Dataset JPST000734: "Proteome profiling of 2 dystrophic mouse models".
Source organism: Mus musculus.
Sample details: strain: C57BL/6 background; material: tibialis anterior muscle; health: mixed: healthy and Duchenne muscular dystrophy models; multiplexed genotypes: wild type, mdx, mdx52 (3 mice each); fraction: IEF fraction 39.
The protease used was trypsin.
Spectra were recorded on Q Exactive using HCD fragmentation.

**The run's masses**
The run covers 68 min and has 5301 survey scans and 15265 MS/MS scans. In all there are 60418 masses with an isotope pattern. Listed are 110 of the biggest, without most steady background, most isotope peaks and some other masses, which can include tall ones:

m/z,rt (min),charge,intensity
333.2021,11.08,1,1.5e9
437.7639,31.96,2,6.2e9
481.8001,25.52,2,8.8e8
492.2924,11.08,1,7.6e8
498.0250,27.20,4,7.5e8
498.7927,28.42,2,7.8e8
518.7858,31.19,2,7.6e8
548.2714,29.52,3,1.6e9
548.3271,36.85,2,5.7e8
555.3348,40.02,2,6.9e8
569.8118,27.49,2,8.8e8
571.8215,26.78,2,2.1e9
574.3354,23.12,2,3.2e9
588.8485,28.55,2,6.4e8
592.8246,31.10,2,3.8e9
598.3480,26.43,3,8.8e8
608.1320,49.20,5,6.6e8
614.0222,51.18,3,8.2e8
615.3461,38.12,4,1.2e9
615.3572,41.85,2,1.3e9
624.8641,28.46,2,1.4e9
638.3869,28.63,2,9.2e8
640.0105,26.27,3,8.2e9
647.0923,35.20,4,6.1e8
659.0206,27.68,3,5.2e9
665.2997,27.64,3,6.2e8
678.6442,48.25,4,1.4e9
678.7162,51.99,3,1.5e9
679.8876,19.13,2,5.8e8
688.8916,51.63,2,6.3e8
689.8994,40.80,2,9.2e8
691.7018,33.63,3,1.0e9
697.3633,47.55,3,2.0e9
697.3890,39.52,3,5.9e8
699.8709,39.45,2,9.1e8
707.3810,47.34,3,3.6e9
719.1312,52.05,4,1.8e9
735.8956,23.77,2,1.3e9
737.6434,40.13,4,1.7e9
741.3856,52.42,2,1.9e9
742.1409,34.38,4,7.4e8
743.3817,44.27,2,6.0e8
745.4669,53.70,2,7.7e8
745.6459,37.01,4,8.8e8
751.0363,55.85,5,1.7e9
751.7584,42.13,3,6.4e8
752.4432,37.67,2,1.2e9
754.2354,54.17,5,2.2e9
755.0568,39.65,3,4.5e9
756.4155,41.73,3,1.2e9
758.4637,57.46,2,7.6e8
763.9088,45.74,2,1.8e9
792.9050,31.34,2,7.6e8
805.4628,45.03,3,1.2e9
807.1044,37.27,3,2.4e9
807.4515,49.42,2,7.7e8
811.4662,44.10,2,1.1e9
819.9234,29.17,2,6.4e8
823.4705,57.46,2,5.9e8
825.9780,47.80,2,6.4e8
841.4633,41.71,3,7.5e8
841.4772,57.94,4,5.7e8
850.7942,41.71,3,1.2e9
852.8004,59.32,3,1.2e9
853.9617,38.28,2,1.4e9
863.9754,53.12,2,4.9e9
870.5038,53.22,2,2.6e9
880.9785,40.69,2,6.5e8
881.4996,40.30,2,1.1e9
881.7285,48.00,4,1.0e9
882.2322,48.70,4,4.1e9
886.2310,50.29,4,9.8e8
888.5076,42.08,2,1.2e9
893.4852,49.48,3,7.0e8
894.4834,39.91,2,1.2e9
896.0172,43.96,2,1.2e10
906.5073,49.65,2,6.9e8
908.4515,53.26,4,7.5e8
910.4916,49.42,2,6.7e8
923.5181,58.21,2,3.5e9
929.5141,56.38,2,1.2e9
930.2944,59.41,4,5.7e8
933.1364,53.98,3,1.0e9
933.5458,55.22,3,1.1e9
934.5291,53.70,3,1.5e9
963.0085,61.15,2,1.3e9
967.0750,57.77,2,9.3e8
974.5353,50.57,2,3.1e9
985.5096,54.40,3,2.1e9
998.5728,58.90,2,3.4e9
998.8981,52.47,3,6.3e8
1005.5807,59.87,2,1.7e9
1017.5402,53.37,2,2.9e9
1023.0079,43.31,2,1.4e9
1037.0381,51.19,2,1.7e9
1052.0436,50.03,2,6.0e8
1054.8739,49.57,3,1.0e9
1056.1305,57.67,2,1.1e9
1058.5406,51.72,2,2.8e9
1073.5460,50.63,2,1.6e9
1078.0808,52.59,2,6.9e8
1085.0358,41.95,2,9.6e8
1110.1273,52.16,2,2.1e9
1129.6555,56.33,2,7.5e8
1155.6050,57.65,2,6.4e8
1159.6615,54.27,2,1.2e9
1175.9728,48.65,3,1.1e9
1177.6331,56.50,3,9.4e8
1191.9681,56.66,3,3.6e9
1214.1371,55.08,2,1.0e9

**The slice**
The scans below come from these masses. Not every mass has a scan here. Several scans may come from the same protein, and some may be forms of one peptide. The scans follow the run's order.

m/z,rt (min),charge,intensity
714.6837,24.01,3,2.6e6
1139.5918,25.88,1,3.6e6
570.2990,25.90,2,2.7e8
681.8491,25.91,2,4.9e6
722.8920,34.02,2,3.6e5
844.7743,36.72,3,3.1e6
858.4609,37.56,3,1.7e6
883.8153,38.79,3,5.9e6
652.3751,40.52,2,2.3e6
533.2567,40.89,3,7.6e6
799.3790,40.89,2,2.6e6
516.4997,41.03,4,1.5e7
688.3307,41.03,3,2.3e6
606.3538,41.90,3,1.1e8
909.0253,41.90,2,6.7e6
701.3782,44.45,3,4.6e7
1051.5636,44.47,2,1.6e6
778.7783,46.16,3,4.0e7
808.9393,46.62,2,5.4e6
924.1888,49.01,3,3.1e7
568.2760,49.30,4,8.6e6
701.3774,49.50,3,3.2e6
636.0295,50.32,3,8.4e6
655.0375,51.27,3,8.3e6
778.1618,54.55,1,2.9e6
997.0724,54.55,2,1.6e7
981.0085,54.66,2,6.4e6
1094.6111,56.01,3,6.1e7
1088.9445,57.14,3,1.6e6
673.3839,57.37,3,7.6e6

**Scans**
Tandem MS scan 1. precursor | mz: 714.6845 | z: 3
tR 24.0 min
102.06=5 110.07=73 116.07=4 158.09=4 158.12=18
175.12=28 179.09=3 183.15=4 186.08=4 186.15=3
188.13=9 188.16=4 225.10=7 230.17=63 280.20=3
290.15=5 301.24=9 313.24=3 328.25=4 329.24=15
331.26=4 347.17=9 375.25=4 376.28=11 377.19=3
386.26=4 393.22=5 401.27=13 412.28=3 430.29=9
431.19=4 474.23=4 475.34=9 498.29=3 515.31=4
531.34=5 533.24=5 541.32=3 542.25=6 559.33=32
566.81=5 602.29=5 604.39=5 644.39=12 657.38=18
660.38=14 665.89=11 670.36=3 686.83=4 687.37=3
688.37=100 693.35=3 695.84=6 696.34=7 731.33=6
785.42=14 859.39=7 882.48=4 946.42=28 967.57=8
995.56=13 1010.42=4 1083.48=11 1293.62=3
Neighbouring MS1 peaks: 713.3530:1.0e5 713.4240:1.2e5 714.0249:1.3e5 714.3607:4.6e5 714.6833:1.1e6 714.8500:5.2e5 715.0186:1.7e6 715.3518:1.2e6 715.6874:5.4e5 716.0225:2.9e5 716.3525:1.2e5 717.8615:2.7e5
What each peak is:
mz,ion
175.12,y1 +R
290.15,y2 +D
1010.42,y8
329.24,b1 +(+229.16)-V
430.29,b2 +T
559.33,b3 +E
688.37,b4 +E
785.42,b5 +P
882.48,b6 +P
995.56,b7 +I
566.81,b8²⁺ +H
158.09,y1-NH3
474.23,y4-CH4SO
602.29,y5-CH4SO
731.33,y6-CH4SO
859.39,y7-CH4SO
946.42,y8-CH4SO
1083.48,y9-CH4SO
1293.62,y11-CH4SO
412.28,b2-H2O
541.32,b3-H2O
670.36,b4-H2O
301.24,a1
531.34,a3
660.38,a4
967.57,a7
693.35,precursor-CH4SO³⁺
225.10,internal-HS
102.06,immonium E
110.07,immonium H
230.17,whole tag
Possible sequences:
1. (+229.16)-VTEEPPIHSQEQTM(+15.99)DR (prob. 99%)
Protein: Diphthine methyltransferase (Dph7, Q9CYU6)

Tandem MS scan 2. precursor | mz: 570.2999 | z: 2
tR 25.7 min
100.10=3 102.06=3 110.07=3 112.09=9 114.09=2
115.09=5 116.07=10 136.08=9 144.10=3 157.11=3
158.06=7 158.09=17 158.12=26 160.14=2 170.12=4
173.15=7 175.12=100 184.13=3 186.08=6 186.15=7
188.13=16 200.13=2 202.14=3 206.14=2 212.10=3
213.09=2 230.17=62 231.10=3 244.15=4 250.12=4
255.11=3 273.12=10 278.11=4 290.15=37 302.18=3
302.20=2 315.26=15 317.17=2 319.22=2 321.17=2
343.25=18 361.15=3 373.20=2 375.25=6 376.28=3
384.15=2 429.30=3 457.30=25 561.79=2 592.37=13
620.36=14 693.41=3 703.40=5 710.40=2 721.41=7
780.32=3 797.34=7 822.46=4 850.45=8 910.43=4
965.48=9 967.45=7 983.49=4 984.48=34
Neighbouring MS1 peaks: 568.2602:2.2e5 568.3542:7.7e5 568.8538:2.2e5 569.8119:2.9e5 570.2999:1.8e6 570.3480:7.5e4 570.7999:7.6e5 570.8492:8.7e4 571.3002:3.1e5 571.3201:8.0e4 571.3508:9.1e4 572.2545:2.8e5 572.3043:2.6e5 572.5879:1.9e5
What each peak is:
mz,ion
175.12,y1 +R
290.15,y2 +D
797.34,y6
343.25,b1 +(+229.16)-I
457.30,b2 +N
620.36,b3 +Y
721.41,b4 +T
850.45,b5 +E
965.48,b6 +D
157.11,y1-H2O
158.09,y1-NH3
273.12,y2-NH3
780.32,y6-NH3
703.40,b4-H2O
315.26,a1
429.30,a2
592.37,a3
693.41,a4
822.46,a5
561.79,precursor-NH3²⁺
213.09,internal-TE-H2O
231.10,internal-TE
250.12,internal-NY-CO
278.11,internal-NY
102.06,immonium E
112.09,immonium R-NH3
136.08,immonium Y
230.17,whole tag
Possible sequences:
1. (+229.16)-INYTEDR (prob. 99%)
Protein: Glucose-6-phosphate isomerase (Gpi, P06745) (or a close relative)

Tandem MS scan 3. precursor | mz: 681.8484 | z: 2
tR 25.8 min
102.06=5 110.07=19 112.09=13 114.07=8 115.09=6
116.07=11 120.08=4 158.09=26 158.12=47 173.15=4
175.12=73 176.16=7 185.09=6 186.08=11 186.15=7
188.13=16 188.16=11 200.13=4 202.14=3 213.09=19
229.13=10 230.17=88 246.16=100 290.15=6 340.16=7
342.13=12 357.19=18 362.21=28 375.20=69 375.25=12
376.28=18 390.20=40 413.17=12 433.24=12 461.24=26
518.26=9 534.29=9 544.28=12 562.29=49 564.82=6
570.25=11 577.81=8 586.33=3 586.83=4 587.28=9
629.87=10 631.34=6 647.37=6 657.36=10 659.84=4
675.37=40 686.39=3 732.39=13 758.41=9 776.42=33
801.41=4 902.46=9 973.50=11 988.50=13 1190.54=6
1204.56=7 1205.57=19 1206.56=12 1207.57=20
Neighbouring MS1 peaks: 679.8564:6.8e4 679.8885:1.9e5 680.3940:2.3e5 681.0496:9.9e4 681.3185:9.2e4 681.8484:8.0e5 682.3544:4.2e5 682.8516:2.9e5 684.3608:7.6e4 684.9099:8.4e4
What each peak is:
mz,ion
175.12,y1 +R
246.16,y2 +A
375.20,y3 +E
587.28,y5 +PD
801.41,y7 +IT
902.46,y8 +T
973.50,y9 +A
390.20,b1 +(+229.16)-C(+57.02)
461.24,b2 +A
562.29,b3 +T
675.37,b4 +I
776.42,b5 +T
988.50,b7 +PD
158.09,y1-NH3
229.13,y2-NH3
357.19,y3-H2O
570.25,y5-NH3
544.28,b3-H2O
657.36,b4-H2O
758.41,b5-H2O
362.21,a1
433.24,a2
534.29,a3
647.37,a4
185.09,internal-PD-CO
213.09,internal-PD
342.13,internal-PDE
413.17,internal-PDEA
102.06,immonium E
112.09,immonium R-NH3
230.17,whole tag
Possible sequences:
1. (+229.16)-C(+57.02)ATITPDEAR (prob. 99%)
Protein: Isocitrate dehydrogenase [NADP], mitochondrial (Idh2, P54071)

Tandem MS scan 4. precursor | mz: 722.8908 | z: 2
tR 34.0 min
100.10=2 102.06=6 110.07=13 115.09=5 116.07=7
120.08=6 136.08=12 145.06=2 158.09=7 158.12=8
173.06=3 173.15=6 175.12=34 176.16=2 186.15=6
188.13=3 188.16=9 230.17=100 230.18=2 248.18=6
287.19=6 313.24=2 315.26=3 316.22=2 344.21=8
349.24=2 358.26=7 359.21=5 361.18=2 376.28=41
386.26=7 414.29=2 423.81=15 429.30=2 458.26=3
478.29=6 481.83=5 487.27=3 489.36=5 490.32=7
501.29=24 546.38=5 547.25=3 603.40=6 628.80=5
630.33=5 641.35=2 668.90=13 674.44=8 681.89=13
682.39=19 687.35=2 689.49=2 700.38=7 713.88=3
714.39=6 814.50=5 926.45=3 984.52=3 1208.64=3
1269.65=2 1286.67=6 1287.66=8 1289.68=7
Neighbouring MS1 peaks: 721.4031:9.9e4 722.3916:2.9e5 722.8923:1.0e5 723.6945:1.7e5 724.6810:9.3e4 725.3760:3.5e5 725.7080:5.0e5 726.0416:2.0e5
What each peak is:
mz,ion
175.12,y1 +R
361.18,y3 +AD
344.21,b1 +(+229.16)-N
458.26,b2 +N
700.38,b4 +LE
984.52,b7 +ING
158.09,y1-NH3
316.22,a1
713.88,precursor-NH3²⁺
102.06,immonium E
230.17,whole tag
714.39,precursor-NH3²⁺ 13C
Possible sequences:
1. (+229.16)-NNLEINGVADR as its M+1 isotope (prob. 65%)
Protein: tRNA wybutosine-synthesizing protein 2 homolog (Trmt12, Q8BG71), if the peptide is right

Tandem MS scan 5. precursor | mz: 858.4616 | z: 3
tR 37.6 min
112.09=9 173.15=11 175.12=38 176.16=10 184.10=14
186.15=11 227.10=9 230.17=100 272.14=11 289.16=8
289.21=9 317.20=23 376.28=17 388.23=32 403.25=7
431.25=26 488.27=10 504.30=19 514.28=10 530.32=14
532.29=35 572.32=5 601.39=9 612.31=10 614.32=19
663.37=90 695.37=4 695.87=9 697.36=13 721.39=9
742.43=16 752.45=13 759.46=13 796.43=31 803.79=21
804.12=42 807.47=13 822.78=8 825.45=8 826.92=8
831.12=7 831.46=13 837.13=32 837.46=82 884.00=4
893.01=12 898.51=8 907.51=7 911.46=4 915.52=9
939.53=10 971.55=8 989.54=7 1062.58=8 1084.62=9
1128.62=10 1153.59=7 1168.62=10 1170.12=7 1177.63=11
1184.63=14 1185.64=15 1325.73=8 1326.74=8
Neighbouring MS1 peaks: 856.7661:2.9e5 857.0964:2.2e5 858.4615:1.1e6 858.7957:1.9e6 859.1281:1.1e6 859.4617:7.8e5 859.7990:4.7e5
What each peak is:
mz,ion
175.12,y1 +R
289.16,y2 +N
388.23,y3 +V
614.32,y5 +PE
695.37,y10²⁺
317.20,b1 +(+229.16)-S
431.25,b2 +N
532.29,b3 +T
742.43,b5 +PI
1184.63,b8 +K(+100.02)VD
272.14,y2-NH3
697.36,y6-CH4SO
796.43,y7-CH4SO
911.46,y8-CH4SO
1325.73,y10-CH4SO
663.37,y10-CH4SO²⁺
514.28,b3-H2O
289.21,a1
403.25,a2
504.30,a3
837.13,precursor-CH4SO³⁺
530.32,internal-DGK(+229.16)
112.09,immonium R-NH3
230.17,whole tag
837.46,precursor-CH4SO³⁺ 13C
1185.64,b8 13C
1326.74,y10-CH4SO 13C
Possible sequences:
1. (+229.16)-SNTPIK(+100.02)VDGK(+229.16)DVM(+15.99)PEVNR (prob. 85%)
Protein: Glucose-6-phosphate isomerase (Gpi, P06745)

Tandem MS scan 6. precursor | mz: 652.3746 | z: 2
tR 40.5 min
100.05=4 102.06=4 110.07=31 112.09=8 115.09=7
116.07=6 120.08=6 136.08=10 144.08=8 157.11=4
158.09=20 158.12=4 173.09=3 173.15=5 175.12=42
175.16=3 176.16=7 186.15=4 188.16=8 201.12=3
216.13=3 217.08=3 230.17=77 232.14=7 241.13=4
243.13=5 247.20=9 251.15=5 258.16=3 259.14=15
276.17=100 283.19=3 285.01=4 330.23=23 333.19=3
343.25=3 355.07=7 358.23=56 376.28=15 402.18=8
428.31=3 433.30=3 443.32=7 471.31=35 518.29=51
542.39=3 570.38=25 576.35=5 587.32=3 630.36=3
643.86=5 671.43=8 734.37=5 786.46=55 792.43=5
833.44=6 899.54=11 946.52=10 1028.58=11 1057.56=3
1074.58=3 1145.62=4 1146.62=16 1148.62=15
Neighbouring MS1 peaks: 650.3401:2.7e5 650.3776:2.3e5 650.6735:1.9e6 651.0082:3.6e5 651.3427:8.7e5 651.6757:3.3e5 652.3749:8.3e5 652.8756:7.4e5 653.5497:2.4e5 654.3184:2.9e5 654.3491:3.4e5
What each peak is:
mz,ion
175.12,y1 +R
276.17,y2 +T
518.29,y4 +LE
734.37,y6 +TD
833.44,y7 +V
946.52,y8 +L
358.23,b1 +(+229.16)-Q
471.31,b2 +L
570.38,b3 +V
671.43,b4 +T
786.46,b5 +D
899.54,b6 +L
1028.58,b7 +E
157.11,y1-H2O
158.09,y1-NH3
258.16,y2-H2O
259.14,y2-NH3
330.23,a1
443.32,a2
542.39,a3
643.86,precursor-NH3²⁺
201.12,internal-VT
217.08,internal-TD
243.13,internal-LE
102.06,immonium E
112.09,immonium R-NH3
230.17,whole tag
Possible sequences:
1. (+229.16)-QLVTDLETR (prob. 99%)
Protein: Caspase-9 (Casp9, Q8C3Q9)

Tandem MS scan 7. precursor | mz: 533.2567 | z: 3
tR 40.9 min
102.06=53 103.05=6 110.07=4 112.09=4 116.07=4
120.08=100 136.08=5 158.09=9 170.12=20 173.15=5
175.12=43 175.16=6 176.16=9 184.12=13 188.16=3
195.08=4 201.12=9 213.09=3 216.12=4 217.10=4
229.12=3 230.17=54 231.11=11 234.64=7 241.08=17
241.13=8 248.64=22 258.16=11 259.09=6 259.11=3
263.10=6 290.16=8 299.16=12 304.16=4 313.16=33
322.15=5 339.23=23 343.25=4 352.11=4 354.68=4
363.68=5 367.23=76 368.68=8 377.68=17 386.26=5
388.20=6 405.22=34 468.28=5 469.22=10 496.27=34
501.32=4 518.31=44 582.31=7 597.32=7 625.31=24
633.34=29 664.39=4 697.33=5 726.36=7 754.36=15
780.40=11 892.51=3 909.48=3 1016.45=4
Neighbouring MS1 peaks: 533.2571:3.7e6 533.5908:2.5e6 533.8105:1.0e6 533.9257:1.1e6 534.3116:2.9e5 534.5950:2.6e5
What each peak is:
mz,ion
175.12,y1 +R
322.15,y2 +M(+15.99)
469.22,y3 +F
582.31,y4 +L
697.33,y5 +D
367.23,b1 +(+229.16)-H
184.12,b1²⁺
496.27,b2 +E
248.64,b2²⁺
625.31,b3 +E
313.16,b3²⁺
754.36,b4 +E
377.68,b4²⁺
1016.45,b6 +FD
158.09,y1-NH3
258.16,y2-CH4SO
405.22,y3-CH4SO
518.31,y4-CH4SO
633.34,y5-CH4SO
780.40,y6-CH4SO
304.16,b3-H2O²⁺
368.68,b4-H2O²⁺
339.23,a1
468.28,a2
597.32,a3
726.36,a4
201.12,internal-DL-CO
229.12,internal-DL
241.08,internal-EE-H2O
259.09,internal-EE
263.10,internal-FD
102.06,immonium E
110.07,immonium H
112.09,immonium R-NH3
120.08,immonium F
230.17,whole tag
Possible sequences:
1. (+229.16)-HEEEFDLFM(+15.99)R (prob. 99%)
Protein: SWI/SNF-related matrix-associated actin-dependent regulator of chromatin subfamily A member 4 (Smarca4, Q3TKT4)

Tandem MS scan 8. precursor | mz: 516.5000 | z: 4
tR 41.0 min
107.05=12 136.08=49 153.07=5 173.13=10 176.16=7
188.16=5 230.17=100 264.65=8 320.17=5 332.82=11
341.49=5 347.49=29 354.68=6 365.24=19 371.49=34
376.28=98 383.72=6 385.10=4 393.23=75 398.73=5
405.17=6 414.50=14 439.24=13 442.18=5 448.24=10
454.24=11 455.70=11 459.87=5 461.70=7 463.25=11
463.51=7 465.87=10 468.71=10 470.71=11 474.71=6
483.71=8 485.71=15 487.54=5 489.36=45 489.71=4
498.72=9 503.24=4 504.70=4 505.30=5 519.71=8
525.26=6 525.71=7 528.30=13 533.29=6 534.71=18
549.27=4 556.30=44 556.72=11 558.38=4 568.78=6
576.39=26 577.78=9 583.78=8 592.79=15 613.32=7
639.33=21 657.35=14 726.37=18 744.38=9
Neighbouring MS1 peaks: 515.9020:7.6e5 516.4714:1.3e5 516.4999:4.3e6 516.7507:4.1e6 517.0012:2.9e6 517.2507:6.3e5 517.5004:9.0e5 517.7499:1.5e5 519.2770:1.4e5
What each peak is:
mz,ion
376.28,y1 +K(+229.16)
489.36,y2 +L
576.39,y3 +S
393.23,b1 +(+229.16)-Y
556.30,b2 +Y
657.35,b3 +T
744.38,b4 +S
558.38,y3-H2O
639.33,b3-H2O
726.37,b4-H2O
365.24,a1
528.30,a2
136.08,immonium Y
230.17,whole tag
Possible sequences:
1. (+229.16)-YYTSASGDEM(+15.99)VSLK(+229.16) + a calcium ion in place of two protons (+37.947 Da) (site open) (prob. 90%)
Protein: Heat shock protein HSP 90-alpha (Hsp90aa1, P07901)

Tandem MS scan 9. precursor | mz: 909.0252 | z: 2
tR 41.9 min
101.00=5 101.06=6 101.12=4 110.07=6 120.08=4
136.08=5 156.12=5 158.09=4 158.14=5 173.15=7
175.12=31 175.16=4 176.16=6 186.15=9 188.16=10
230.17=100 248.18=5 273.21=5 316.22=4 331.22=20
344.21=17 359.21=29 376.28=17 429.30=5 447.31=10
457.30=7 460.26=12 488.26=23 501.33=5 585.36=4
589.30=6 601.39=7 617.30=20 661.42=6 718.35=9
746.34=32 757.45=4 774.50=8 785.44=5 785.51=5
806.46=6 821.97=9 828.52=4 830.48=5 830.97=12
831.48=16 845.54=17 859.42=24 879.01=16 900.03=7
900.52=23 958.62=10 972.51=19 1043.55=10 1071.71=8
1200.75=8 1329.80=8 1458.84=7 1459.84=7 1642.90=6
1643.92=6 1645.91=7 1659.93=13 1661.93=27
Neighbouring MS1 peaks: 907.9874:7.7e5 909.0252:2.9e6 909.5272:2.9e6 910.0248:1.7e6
What each peak is:
mz,ion
175.12,y1 +R
661.42,y3 +K(+229.16)E
774.50,y4 +L
845.54,y5 +A
958.62,y6 +I
1071.71,y7 +L
1200.75,y8 +E
1329.80,y9 +E
1458.84,y10 +E
359.21,b1 +(+229.16)-E
488.26,b2 +E
617.30,b3 +E
746.34,b4 +E
859.42,b5 +L
972.51,b6 +I
1043.55,b7 +A
757.45,b9²⁺ +LK(+229.16)
821.97,b10²⁺ +E
158.09,y1-NH3
828.52,y5-NH3
331.22,a1
460.26,a2
589.30,a3
718.35,a4
900.03,precursor-H2O²⁺
900.52,precursor-NH3²⁺
230.17,whole tag
1459.84,y10 13C
Possible sequences:
1. (+229.16)-EEEELIALK(+229.16)ER (prob. 99%)
Protein: Troponin T, fast skeletal muscle (Tnnt3, Q9QZ47)

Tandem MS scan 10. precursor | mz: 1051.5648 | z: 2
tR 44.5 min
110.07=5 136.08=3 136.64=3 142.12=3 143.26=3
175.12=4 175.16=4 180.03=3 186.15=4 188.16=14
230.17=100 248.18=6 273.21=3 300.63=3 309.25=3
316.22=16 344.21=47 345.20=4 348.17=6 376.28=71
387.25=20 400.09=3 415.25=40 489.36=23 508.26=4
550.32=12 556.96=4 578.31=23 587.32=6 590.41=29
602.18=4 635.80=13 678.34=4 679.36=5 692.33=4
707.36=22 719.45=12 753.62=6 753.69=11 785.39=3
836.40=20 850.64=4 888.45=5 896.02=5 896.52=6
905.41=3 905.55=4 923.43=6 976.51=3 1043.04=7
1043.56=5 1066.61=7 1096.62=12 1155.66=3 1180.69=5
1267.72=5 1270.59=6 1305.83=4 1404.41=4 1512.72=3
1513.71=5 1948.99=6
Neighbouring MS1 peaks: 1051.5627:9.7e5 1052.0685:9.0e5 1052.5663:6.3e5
What each peak is:
mz,ion
376.28,y1 +K(+229.16)
489.36,y2 +L
590.41,y3 +T
719.45,y4 +E
1066.61,y7 +D(-18.01)HL
344.21,b1 +(+229.16)-N
415.25,b2 +A
578.31,b3 +Y
707.36,b4 +E
836.40,b5 +E
923.43,b6 +S
1270.59,b9 +LD(-18.01)H
635.80,b9²⁺
1512.72,b11 +LE
316.22,a1
387.25,a2
550.32,a3
679.36,a4
1043.04,precursor-NH3²⁺
348.17,internal-LD(-18.01)H
110.07,immonium H
136.08,immonium Y
230.17,whole tag
1513.71,b11 13C
Possible sequences:
1. (+229.16)-NAYEESLD(-18.01)HLETLK(+229.16) (prob. 85%)
Protein: Myosin-1 (Myh1, Q5SX40)

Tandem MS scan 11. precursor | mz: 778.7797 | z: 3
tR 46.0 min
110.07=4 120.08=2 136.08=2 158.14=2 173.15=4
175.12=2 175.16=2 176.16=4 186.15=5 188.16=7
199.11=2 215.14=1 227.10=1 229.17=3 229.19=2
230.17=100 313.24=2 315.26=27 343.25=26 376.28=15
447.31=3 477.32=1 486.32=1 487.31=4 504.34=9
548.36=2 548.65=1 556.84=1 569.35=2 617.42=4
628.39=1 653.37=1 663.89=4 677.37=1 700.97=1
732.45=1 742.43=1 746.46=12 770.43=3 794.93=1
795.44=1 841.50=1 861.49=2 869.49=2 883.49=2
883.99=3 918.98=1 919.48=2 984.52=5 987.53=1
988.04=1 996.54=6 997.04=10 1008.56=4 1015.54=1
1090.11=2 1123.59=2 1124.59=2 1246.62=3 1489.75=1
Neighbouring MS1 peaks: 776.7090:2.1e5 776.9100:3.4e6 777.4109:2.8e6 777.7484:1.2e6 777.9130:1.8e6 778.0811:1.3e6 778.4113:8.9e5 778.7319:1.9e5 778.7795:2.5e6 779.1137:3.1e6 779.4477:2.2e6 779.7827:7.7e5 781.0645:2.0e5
What each peak is: no ion series assigned
Possible sequences: no confident match

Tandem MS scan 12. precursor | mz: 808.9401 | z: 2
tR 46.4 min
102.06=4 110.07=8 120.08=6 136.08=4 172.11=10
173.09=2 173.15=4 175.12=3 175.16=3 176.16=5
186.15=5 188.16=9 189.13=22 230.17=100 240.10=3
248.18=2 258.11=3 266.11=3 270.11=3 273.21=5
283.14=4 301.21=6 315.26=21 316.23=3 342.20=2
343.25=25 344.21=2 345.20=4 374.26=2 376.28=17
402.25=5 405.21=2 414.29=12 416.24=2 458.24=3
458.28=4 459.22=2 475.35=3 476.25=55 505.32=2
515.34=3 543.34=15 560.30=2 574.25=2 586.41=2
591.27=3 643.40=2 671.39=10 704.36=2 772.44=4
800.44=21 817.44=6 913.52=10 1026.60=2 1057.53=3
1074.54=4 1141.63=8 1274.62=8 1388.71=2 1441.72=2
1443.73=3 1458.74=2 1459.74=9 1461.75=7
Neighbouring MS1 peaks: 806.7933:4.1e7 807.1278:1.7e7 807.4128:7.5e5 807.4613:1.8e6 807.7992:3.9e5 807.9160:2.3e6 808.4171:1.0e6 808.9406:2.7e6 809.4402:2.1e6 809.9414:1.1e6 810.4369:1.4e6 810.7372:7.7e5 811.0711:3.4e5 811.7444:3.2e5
What each peak is:
mz,ion
189.13,y1 +R(+14.02)
405.21,y3 +SE
476.25,y4 +A
591.27,y5 +D
704.36,y6 +L
817.44,y7 +L
1074.54,y9 +QE
1274.62,y11 +AE
343.25,b1 +(+229.16)-I
414.29,b2 +A
543.34,b3 +E
671.39,b4 +Q
800.44,b5 +E
913.52,b6 +L
1026.60,b7 +L
1141.63,b8 +D
172.11,y1-NH3
458.24,y4-H2O
459.22,y4-NH3
574.25,y5-NH3
1057.53,y9-NH3
315.26,a1
515.34,a3
643.40,a4
772.44,a5
240.10,internal-EQ-H2O
258.11,internal-EQ
342.20,internal-LLD
102.06,immonium E
230.17,whole tag
Possible sequences:
1. (+229.16)-IAEQELLDASER(+14.02) (prob. 45%)
2. (+229.16)-IAEQELLDASE(+14.02)R (prob. 45%)
Protein: Myosin-1 (Myh1, Q5SX40) (or a close relative)

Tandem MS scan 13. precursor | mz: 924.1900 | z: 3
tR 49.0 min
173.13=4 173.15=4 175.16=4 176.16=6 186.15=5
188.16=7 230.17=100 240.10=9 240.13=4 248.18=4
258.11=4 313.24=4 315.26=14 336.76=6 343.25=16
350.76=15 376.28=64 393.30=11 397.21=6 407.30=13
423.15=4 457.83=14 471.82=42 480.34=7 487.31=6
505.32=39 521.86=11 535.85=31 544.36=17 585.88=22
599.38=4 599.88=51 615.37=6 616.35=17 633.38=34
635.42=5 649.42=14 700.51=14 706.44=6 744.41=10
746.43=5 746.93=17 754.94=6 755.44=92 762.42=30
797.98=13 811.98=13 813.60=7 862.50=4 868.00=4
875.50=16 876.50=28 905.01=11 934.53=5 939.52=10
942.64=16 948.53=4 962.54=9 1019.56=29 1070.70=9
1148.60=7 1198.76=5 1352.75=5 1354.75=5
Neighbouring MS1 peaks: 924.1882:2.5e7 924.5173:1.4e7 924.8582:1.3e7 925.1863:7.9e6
What each peak is:
mz,ion
376.28,y1 +K(+229.16)
505.32,y2 +E
633.38,y3 +Q
762.42,y4 +E
875.50,y5 +L
962.54,y6 +S
1019.56,y7 +G
1148.60,y8 +E
343.25,b1 +(+229.16)-I
700.51,b2 +K(+229.16)
350.76,b2²⁺
813.60,b3 +L
407.30,b3²⁺
942.64,b4 +E
471.82,b4²⁺
1070.70,b5 +Q
535.85,b5²⁺
1198.76,b6 +Q
599.88,b6²⁺
649.42,b7²⁺ +V
755.44,b9²⁺ +D(-18.01)D
811.98,b10²⁺ +L
876.50,b11²⁺ +E
905.01,b12²⁺ +G
948.53,b13²⁺ +S
487.31,y2-H2O
615.37,y3-H2O
616.35,y3-NH3
744.41,y4-H2O
746.43,b9-H2O²⁺
746.93,b9-NH3²⁺
868.00,b11-NH3²⁺
939.52,b13-H2O²⁺
315.26,a1
240.10,internal-EQ-H2O
258.11,internal-EQ
230.17,whole tag
Possible sequences:
1. (+229.16)-IK(+229.16)LEQQVD(-18.01)DLEGSLEQEK(+229.16) (prob. 45%)
2. (+229.16)-IK(+229.16)LEQQVDD(-18.01)LEGSLEQEK(+229.16) (prob. 45%)
Protein: Myosin-1 (Myh1, Q5SX40) (or a close relative)

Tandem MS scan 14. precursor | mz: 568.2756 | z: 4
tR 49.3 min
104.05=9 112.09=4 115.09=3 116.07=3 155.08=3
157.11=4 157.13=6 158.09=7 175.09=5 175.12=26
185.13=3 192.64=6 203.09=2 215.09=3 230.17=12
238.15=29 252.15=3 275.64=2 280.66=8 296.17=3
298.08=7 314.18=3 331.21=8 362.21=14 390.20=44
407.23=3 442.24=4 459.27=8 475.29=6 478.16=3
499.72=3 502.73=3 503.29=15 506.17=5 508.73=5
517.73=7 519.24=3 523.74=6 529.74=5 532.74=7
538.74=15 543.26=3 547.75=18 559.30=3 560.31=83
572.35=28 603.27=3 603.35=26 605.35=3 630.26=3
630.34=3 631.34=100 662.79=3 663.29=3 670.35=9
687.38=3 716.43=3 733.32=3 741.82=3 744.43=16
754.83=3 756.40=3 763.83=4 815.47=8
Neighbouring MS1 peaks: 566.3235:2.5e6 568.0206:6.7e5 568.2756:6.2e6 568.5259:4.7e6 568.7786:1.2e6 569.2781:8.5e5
What each peak is:
mz,ion
175.12,y1 +R
331.21,y3 +GV
459.27,y4 +Q
572.35,y5 +L
547.75,y11²⁺
662.79,y13²⁺ +TE
763.83,y15²⁺ +AM
390.20,b1 +(+229.16)-C(+57.02)
503.29,b2 +I
560.31,b3 +G
631.34,b4 +A
744.43,b5 +I
815.47,b6 +A
157.11,y1-H2O
158.09,y1-NH3
314.18,y3-NH3
442.24,y4-NH3
538.74,y11-H2O²⁺
603.27,y12-H2O²⁺
754.83,y15-H2O²⁺
362.21,a1
475.29,a2
603.35,a4
716.43,a5
155.08,internal-PG
157.13,internal-AI-CO
175.09,internal-AM-CO
185.13,internal-AI
203.09,internal-AM
104.05,immonium M
112.09,immonium R-NH3
230.17,whole tag
663.29,y13²⁺ 13C
Possible sequences:
1. (+229.16)-C(+57.02)IGAIAMTEPGAGSDLQGVR, carrying a calcium ion in place of two protons (+37.947 Da) at an undetermined site (prob. 90%)
Protein: Long-chain specific acyl-CoA dehydrogenase, mitochondrial (Acadl, P51174)

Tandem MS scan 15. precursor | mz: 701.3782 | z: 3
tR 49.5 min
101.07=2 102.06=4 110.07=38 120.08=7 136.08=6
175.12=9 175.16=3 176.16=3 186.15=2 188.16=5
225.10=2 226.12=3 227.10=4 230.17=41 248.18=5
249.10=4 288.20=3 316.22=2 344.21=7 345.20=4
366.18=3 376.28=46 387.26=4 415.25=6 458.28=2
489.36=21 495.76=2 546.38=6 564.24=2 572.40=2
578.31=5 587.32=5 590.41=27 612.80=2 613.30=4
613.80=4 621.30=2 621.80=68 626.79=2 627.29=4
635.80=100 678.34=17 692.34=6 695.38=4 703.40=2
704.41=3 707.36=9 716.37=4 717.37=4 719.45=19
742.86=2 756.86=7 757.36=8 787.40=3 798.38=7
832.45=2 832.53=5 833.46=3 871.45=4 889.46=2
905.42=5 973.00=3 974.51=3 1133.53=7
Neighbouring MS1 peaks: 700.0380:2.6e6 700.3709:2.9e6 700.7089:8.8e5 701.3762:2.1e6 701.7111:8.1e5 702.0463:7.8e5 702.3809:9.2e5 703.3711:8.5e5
What each peak is:
mz,ion
376.28,y1 +K(+229.16)
489.36,y2 +L
590.41,y3 +T
719.45,y4 +E
832.53,y5 +L
344.21,b1 +(+229.16)-N
415.25,b2 +A
578.31,b3 +Y
707.36,b4 +E
1133.53,b8
635.80,b9²⁺ +H
692.34,b10²⁺ +L
756.86,b11²⁺ +E
572.40,y3-H2O
871.45,y13-NH3²⁺
905.42,b6-H2O
626.79,b9-H2O²⁺
627.29,b9-NH3²⁺
798.38,b12-H2O²⁺
316.22,a1
695.38,precursor-H2O³⁺
102.06,immonium E
110.07,immonium H
136.08,immonium Y
230.17,whole tag
757.36,b11²⁺ 13C
Possible sequences:
1. (+229.16)-NAYEESLD(-18.01)HLETLK(+229.16) (prob. 40%)
2. (+229.16)-NAYEES(-18.01)LDHLETLK(+229.16) (prob. 35%)
3. (+229.16)-NAYEE(-18.01)SLDHLETLK(+229.16) (prob. 15%)
Protein: Myosin-1 (Myh1, Q5SX40)

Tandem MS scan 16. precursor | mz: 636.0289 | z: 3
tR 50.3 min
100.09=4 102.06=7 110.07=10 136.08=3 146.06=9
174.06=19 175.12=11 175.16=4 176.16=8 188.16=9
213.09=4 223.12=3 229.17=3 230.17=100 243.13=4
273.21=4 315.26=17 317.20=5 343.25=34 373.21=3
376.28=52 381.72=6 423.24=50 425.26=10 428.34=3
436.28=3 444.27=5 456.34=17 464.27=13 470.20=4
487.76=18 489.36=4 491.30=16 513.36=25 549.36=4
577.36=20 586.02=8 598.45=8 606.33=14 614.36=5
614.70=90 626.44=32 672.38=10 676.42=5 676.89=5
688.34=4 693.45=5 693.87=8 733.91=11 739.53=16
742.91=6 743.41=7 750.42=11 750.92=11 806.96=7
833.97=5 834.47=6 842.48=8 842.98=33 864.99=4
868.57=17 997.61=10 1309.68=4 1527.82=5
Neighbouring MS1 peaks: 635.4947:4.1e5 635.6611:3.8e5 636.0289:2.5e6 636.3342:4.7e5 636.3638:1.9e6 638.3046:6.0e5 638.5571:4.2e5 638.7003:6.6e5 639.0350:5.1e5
What each peak is:
mz,ion
376.28,y1 +K(+229.16)
491.30,y2 +D
606.33,y3 +D
381.72,y4²⁺ +R
343.25,b1 +(+229.16)-L
456.34,b2 +L
513.36,b3 +G
626.44,b4 +L
739.53,b5 +L
868.57,b6 +E
997.61,b7 +E
373.21,y4-NH3²⁺
315.26,a1
428.34,a2
598.45,a4
614.70,precursor-CH4SO³⁺
102.06,immonium E
230.17,whole tag
Possible sequences:
1. (+229.16)-LLGLLEEM(+15.99)RDDK(+229.16) (prob. 99%)
Protein: Myosin-1 (Myh1, Q5SX40) (or a close relative)

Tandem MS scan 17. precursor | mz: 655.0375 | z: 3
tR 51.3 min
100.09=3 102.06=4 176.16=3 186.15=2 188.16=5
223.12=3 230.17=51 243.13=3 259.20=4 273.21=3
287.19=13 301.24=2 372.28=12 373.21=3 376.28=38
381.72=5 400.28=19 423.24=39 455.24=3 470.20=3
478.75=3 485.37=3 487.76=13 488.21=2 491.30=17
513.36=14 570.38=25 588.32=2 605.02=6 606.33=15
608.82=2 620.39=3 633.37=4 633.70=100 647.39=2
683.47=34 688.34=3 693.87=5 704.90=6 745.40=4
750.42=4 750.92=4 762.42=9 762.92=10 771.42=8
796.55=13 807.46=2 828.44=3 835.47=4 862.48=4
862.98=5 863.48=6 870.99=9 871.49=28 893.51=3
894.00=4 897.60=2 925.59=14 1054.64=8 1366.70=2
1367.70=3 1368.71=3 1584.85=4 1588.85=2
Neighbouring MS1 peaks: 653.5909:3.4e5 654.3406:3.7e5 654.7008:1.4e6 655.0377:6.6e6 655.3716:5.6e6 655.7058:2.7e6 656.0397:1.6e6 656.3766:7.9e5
Against scan 16, this peptide measures about 57.03 Da heavier. Shared peaks include scan 16's y1, y2, y3 and y4²⁺. Shifted by that mass: scan 16's b1 to 400.28 (b2 here), b2 to 513.36 (b3 here), b3 to 570.38 (b4 here), b4 to 683.47 (b5 here), b5 to 796.55 (b6 here).
What each peak is:
mz,ion
376.28,y1 +K(+229.16)
491.30,y2 +D
606.33,y3 +D
381.72,y4²⁺ +R
455.24,y5²⁺ +M(+15.99)
287.19,b1 +(+229.16)-G
400.28,b2 +L
513.36,b3 +L
570.38,b4 +G
683.47,b5 +L
796.55,b6 +L
925.59,b7 +E
1054.64,b8 +E
588.32,y3-H2O
745.40,y4-NH3
373.21,y4-NH3²⁺
423.24,y5-CH4SO²⁺
259.20,a1
372.28,a2
485.37,a3
897.60,a7
633.70,precursor-CH4SO³⁺
243.13,internal-LE
102.06,immonium E
230.17,whole tag
Possible sequences:
1. (+229.16)-GLLGLLEEM(+15.99)RDDK(+229.16) (prob. 99%)
Protein: Myosin-1 (Myh1, Q5SX40) (or a close relative)

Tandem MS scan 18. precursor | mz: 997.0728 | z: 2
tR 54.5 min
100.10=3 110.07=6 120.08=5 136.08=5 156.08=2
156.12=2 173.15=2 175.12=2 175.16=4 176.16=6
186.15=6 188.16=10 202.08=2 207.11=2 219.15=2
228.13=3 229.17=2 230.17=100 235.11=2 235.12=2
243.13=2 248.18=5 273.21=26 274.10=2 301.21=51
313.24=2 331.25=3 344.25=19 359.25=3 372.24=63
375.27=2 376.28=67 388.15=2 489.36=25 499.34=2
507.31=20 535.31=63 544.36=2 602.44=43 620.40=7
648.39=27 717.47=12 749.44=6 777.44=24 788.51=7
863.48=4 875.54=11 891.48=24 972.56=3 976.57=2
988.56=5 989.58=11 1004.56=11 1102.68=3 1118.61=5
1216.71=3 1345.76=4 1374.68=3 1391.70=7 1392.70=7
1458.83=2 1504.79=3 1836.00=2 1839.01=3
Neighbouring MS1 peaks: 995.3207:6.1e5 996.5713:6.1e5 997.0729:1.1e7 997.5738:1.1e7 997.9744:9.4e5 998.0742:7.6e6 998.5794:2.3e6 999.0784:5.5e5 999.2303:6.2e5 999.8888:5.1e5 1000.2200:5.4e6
What each peak is:
mz,ion
376.28,y1 +K(+229.16)
489.36,y2 +L
602.44,y3 +L
717.47,y4 +D
788.51,y5 +A
875.54,y6 +S
989.58,y7 +N
1102.68,y8 +L
1216.71,y9 +N
1345.76,y10 +Q(+0.98)
1458.83,y11 +L
301.21,b1 +(+229.16)-A
372.24,b2 +A
535.31,b3 +Y
648.39,b4 +L
777.44,b5 +Q(+0.98)
891.48,b6 +N
1004.56,b7 +L
1118.61,b8 +N
1391.70,b11 +SAD
1504.79,b12 +L
359.25,y1-NH3
972.56,y7-NH3
1374.68,b11-NH3
273.21,a1
344.25,a2
507.31,a3
620.40,a4
749.44,a5
863.48,a6
976.57,a7
988.56,precursor-NH3²⁺
202.08,internal-NS
207.11,internal-AY-CO
228.13,internal-NL
235.11,internal-AY
243.13,internal-LQ(+0.98)
274.10,internal-SAD
388.15,internal-NSAD
136.08,immonium Y
230.17,whole tag
1392.70,b11 13C
Possible sequences:
1. (+229.16)-AAYLQ(+0.98)NLNSADLLK(+229.16) (prob. 99%)
Protein: Myosin-1 (Myh1, Q5SX40)

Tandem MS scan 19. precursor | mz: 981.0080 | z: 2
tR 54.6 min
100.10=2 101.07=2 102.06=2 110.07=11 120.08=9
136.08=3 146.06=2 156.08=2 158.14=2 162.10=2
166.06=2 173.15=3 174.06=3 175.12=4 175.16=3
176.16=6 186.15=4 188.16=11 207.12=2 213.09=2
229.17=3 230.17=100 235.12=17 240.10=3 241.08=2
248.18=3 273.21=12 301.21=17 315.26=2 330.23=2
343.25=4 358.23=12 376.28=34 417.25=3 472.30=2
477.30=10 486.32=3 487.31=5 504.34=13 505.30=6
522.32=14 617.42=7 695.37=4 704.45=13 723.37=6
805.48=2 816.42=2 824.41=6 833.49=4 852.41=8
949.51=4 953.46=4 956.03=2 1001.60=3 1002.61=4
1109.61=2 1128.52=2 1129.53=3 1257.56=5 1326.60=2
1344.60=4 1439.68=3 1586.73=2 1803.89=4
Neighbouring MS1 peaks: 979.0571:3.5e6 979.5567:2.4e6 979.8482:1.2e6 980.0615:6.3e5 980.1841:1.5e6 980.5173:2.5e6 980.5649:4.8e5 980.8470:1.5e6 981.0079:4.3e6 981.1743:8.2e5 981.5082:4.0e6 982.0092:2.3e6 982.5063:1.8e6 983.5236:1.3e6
What each peak is:
mz,ion
376.28,y1 +K(+229.16)
504.34,y2 +Q
617.42,y3 +L
704.45,y4 +S
833.49,y5 +E
1109.61,y7 +EF
301.21,b1 +(+229.16)-A
358.23,b2 +G
505.30,b3 +F
723.37,b4 +W(+31.99)
852.41,b5 +E
1128.52,b7 +EF
1257.56,b8 +E
1344.60,b9 +S
486.32,y2-H2O
487.31,y2-NH3
1439.68,b10-H2O
273.21,a1
330.23,a2
477.30,a3
695.37,a4
824.41,a5
101.07,immonium Q
102.06,immonium E
120.08,immonium F
230.17,whole tag
1129.53,b7 13C
Possible sequences:
1. (+229.16)-AGFW(+31.99)EEFESLQK(+229.16) (prob. 90%)
Protein: Tyrosine-protein phosphatase non-receptor type 6 (Ptpn6, P29351)

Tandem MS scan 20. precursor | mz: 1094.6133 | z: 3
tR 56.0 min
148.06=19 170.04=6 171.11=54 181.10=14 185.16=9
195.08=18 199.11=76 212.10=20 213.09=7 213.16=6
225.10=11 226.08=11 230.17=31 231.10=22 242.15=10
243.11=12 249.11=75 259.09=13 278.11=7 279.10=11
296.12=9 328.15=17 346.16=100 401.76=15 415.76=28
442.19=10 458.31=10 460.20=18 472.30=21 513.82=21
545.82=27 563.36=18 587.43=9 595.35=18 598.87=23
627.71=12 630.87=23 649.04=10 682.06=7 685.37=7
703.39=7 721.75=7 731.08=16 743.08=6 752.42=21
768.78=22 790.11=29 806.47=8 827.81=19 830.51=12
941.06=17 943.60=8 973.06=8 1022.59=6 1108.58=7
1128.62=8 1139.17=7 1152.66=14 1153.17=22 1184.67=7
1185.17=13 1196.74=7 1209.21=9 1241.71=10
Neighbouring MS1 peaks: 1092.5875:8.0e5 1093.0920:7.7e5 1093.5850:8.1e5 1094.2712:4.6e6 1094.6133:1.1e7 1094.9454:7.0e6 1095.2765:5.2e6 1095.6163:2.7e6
What each peak is:
mz,ion
148.06,y1 +E
249.11,y2 +T
346.16,y3 +P
460.20,y4 +N
587.43,b1 +(+229.16)-K(+229.16)
830.51,b3 +NE
415.76,b3²⁺
943.60,b4 +I
472.30,b4²⁺
545.82,b5²⁺ +M(+15.99)
595.35,b6²⁺ +V
630.87,b7²⁺ +A
973.06,b11²⁺
1184.67,b14²⁺ +YFL
231.10,y2-H2O
328.15,y3-H2O
442.19,y4-H2O
1196.74,b7-CH4SO
685.37,internal-PDK(+229.16)D
230.17,whole tag
1185.17,b14²⁺ 13C
Possible sequences:
1. (+229.16)-K(+229.16)NEIM(+15.99)VAPDK(+229.16)DYFLIVIQNPTE as its M+1 isotope (prob. 98%)
Protein: Dynein light chain roadblock-type 1 (Dynlrb1, P62627)

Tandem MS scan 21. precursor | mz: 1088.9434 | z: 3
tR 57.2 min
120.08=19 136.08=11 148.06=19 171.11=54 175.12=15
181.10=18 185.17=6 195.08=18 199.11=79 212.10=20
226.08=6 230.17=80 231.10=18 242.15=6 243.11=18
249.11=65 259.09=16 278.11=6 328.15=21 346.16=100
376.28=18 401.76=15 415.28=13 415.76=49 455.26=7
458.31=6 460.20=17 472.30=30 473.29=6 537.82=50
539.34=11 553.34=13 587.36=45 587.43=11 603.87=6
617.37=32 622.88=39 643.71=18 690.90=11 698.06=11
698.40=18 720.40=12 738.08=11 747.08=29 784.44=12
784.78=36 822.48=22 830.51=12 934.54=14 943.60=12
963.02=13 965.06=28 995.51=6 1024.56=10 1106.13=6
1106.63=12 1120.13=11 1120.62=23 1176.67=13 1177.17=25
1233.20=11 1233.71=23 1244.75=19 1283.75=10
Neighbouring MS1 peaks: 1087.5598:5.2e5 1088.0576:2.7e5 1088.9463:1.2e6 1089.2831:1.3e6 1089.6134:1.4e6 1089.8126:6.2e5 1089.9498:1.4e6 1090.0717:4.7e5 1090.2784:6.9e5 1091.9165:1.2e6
What each peak is:
mz,ion
148.06,y1 +E
249.11,y2 +T
346.16,y3 +P
460.20,y4 +N
587.43,b1 +(+229.16)-K(+229.16)
830.51,b3 +NE
415.76,b3²⁺
943.60,b4 +I
472.30,b4²⁺
537.82,b5²⁺ +M
587.36,b6²⁺ +V
1244.75,b7 +A
622.88,b7²⁺
965.06,b11²⁺
1120.13,b13²⁺ +YF
1176.67,b14²⁺ +L
1233.20,b15²⁺ +I
231.10,y2-H2O
328.15,y3-H2O
720.40,b9-NH3²⁺
171.11,internal-VA
181.10,internal-PT-H2O
199.11,internal-PT
212.10,internal-NP
242.15,internal-IQ
243.11,internal-QN
473.29,internal-DK(+229.16)
120.08,immonium F
136.08,immonium Y
230.17,whole tag
1120.62,b13²⁺ 13C
1177.17,b14²⁺ 13C
1233.71,b15²⁺ 13C
Possible sequences:
1. (+229.16)-K(+229.16)NEIMVAPDK(+229.16)DYFLIVIQNPTE (prob. 99%)
Protein: Dynein light chain roadblock-type 1 (Dynlrb1, P62627)

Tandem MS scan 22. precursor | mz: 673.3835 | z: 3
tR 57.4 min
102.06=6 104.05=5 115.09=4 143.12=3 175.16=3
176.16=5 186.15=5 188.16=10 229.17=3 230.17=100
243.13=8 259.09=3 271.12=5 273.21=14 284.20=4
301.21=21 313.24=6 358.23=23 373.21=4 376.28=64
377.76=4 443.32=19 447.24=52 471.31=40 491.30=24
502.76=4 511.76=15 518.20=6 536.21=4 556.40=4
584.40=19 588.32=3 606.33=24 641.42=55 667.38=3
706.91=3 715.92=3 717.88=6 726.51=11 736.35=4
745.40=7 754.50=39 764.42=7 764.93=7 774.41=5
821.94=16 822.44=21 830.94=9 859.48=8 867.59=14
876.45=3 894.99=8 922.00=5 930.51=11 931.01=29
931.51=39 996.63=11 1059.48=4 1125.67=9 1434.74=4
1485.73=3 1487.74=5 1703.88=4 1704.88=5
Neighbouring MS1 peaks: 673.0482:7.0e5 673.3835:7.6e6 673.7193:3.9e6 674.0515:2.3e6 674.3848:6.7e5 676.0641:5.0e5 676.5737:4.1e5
Relative to scan 17, the neutral mass is about 55.04 Da heavier. Recurring here: scan 17's y1, y2 and y3.
What each peak is:
mz,ion
376.28,y1 +K(+229.16)
491.30,y2 +D
606.33,y3 +D
447.24,y5²⁺ +MR
511.76,y6²⁺ +E
1434.74,y10
717.88,y10²⁺
774.41,y11²⁺ +L
859.48,y13²⁺ +GL
301.21,b1 +(+229.16)-A
358.23,b2 +G
471.31,b3 +L
584.40,b4 +L
641.42,b5 +G
754.50,b6 +L
867.59,b7 +L
996.63,b8 +E
1125.67,b9 +E
706.91,b11²⁺ +MR
764.42,b12²⁺ +D
821.94,b13²⁺ +D
588.32,y3-H2O
745.40,y4-NH3
373.21,y4-NH3²⁺
876.45,y5-NH3
502.76,y6-H2O²⁺
273.21,a1
443.32,a3
556.40,a4
726.51,a6
667.38,precursor-H2O³⁺
243.13,internal-LE
259.09,internal-EE
284.20,internal-GLL
518.20,internal-MRDD
102.06,immonium E
104.05,immonium M
230.17,whole tag
764.93,b12²⁺ 13C
822.44,b13²⁺ 13C
Possible sequences:
1. (+229.16)-AGLLGLLEEMRDDK(+229.16) (prob. 99%)
Protein: Myosin-1 (Myh1, Q5SX40) (or a close relative)

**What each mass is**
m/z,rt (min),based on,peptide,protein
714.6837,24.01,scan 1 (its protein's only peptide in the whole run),(+229.16)-VTEEPPIHSQEQTM(+15.99)DR,Dph7 (rests on one peptide)
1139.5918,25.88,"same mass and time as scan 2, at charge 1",(+229.16)-INYTEDR,Gpi (or a close relative)
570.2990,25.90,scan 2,(+229.16)-INYTEDR,Gpi (or a close relative)
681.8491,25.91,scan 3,(+229.16)-C(+57.02)ATITPDEAR,Idh2
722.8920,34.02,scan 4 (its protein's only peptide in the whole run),(+229.16)-NNLEINGVADR as its M+1 isotope (uncertain),"Trmt12, if the peptide is right (rests on one peptide)"
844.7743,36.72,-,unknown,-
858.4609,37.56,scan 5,(+229.16)-SNTPIK(+100.02)VDGK(+229.16)DVM(+15.99)PEVNR,Gpi
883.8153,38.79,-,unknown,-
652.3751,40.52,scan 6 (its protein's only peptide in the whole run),(+229.16)-QLVTDLETR,Casp9 (rests on one peptide)
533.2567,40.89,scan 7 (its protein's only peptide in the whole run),(+229.16)-HEEEFDLFM(+15.99)R,Smarca4 (rests on one peptide)
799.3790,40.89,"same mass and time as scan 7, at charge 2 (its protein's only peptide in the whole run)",(+229.16)-HEEEFDLFM(+15.99)R,Smarca4 (rests on one peptide)
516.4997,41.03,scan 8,"(+229.16)-YYTSASGDEM(+15.99)VSLK(+229.16) plus a calcium ion in place of two protons (+37.947 Da), site not determined",Hsp90aa1
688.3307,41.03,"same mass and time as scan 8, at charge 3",(+229.16)-YYTSASGDEM(+15.99)VSLK(+229.16) + a calcium ion in place of two protons (+37.947 Da) (site open),Hsp90aa1
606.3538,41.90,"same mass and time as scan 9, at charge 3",(+229.16)-EEEELIALK(+229.16)ER,Tnnt3
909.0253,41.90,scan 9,(+229.16)-EEEELIALK(+229.16)ER,Tnnt3
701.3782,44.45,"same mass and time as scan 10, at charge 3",(+229.16)-NAYEESLD(-18.01)HLETLK(+229.16),Myh1
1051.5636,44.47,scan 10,(+229.16)-NAYEESLD(-18.01)HLETLK(+229.16),Myh1
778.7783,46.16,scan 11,unknown,-
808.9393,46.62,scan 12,(+229.16)-IAEQELLDASER(+14.02) (site uncertain),Myh1 (or a close relative)
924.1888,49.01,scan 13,(+229.16)-IK(+229.16)LEQQVD(-18.01)DLEGSLEQEK(+229.16) (site uncertain),Myh1 (or a close relative)
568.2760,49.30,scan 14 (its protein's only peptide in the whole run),"(+229.16)-C(+57.02)IGAIAMTEPGAGSDLQGVR and a calcium ion in place of two protons (+37.947 Da), position not fixed by the fragments",Acadl (rests on one peptide)
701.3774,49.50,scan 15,(+229.16)-NAYEESLD(-18.01)HLETLK(+229.16) (site uncertain),Myh1
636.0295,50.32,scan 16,(+229.16)-LLGLLEEM(+15.99)RDDK(+229.16),Myh1 (or a close relative)
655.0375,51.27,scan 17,(+229.16)-GLLGLLEEM(+15.99)RDDK(+229.16),Myh1 (or a close relative)
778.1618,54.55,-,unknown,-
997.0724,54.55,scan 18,(+229.16)-AAYLQ(+0.98)NLNSADLLK(+229.16),Myh1
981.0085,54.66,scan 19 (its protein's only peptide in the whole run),(+229.16)-AGFW(+31.99)EEFESLQK(+229.16),Ptpn6 (rests on one peptide)
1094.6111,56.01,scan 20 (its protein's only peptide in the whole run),(+229.16)-K(+229.16)NEIM(+15.99)VAPDK(+229.16)DYFLIVIQNPTE as its M+1 isotope,Dynlrb1 (rests on one peptide)
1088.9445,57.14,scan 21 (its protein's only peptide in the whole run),(+229.16)-K(+229.16)NEIMVAPDK(+229.16)DYFLIVIQNPTE,Dynlrb1 (rests on one peptide)
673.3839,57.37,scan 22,(+229.16)-AGLLGLLEEMRDDK(+229.16),Myh1 (or a close relative)

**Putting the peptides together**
- Scans 2 and 5: 2 peptides of Glucose-6-phosphate isomerase (Gpi, P06745). These scans cover residues 90-96 and 107-124 of its 558 residues. 1 of the peptides could also come from a close relative.
- Scans 10, 12, 13, 15, 16, 17, 18 and 22: 7 peptides of Myosin-1 (Myh1, Q5SX40). These scans cover residues 387-400, 774-787, 1032-1049, 1493-1506 and 1708-1719 of its 1942 residues. 5 of the peptides could also come from a close relative.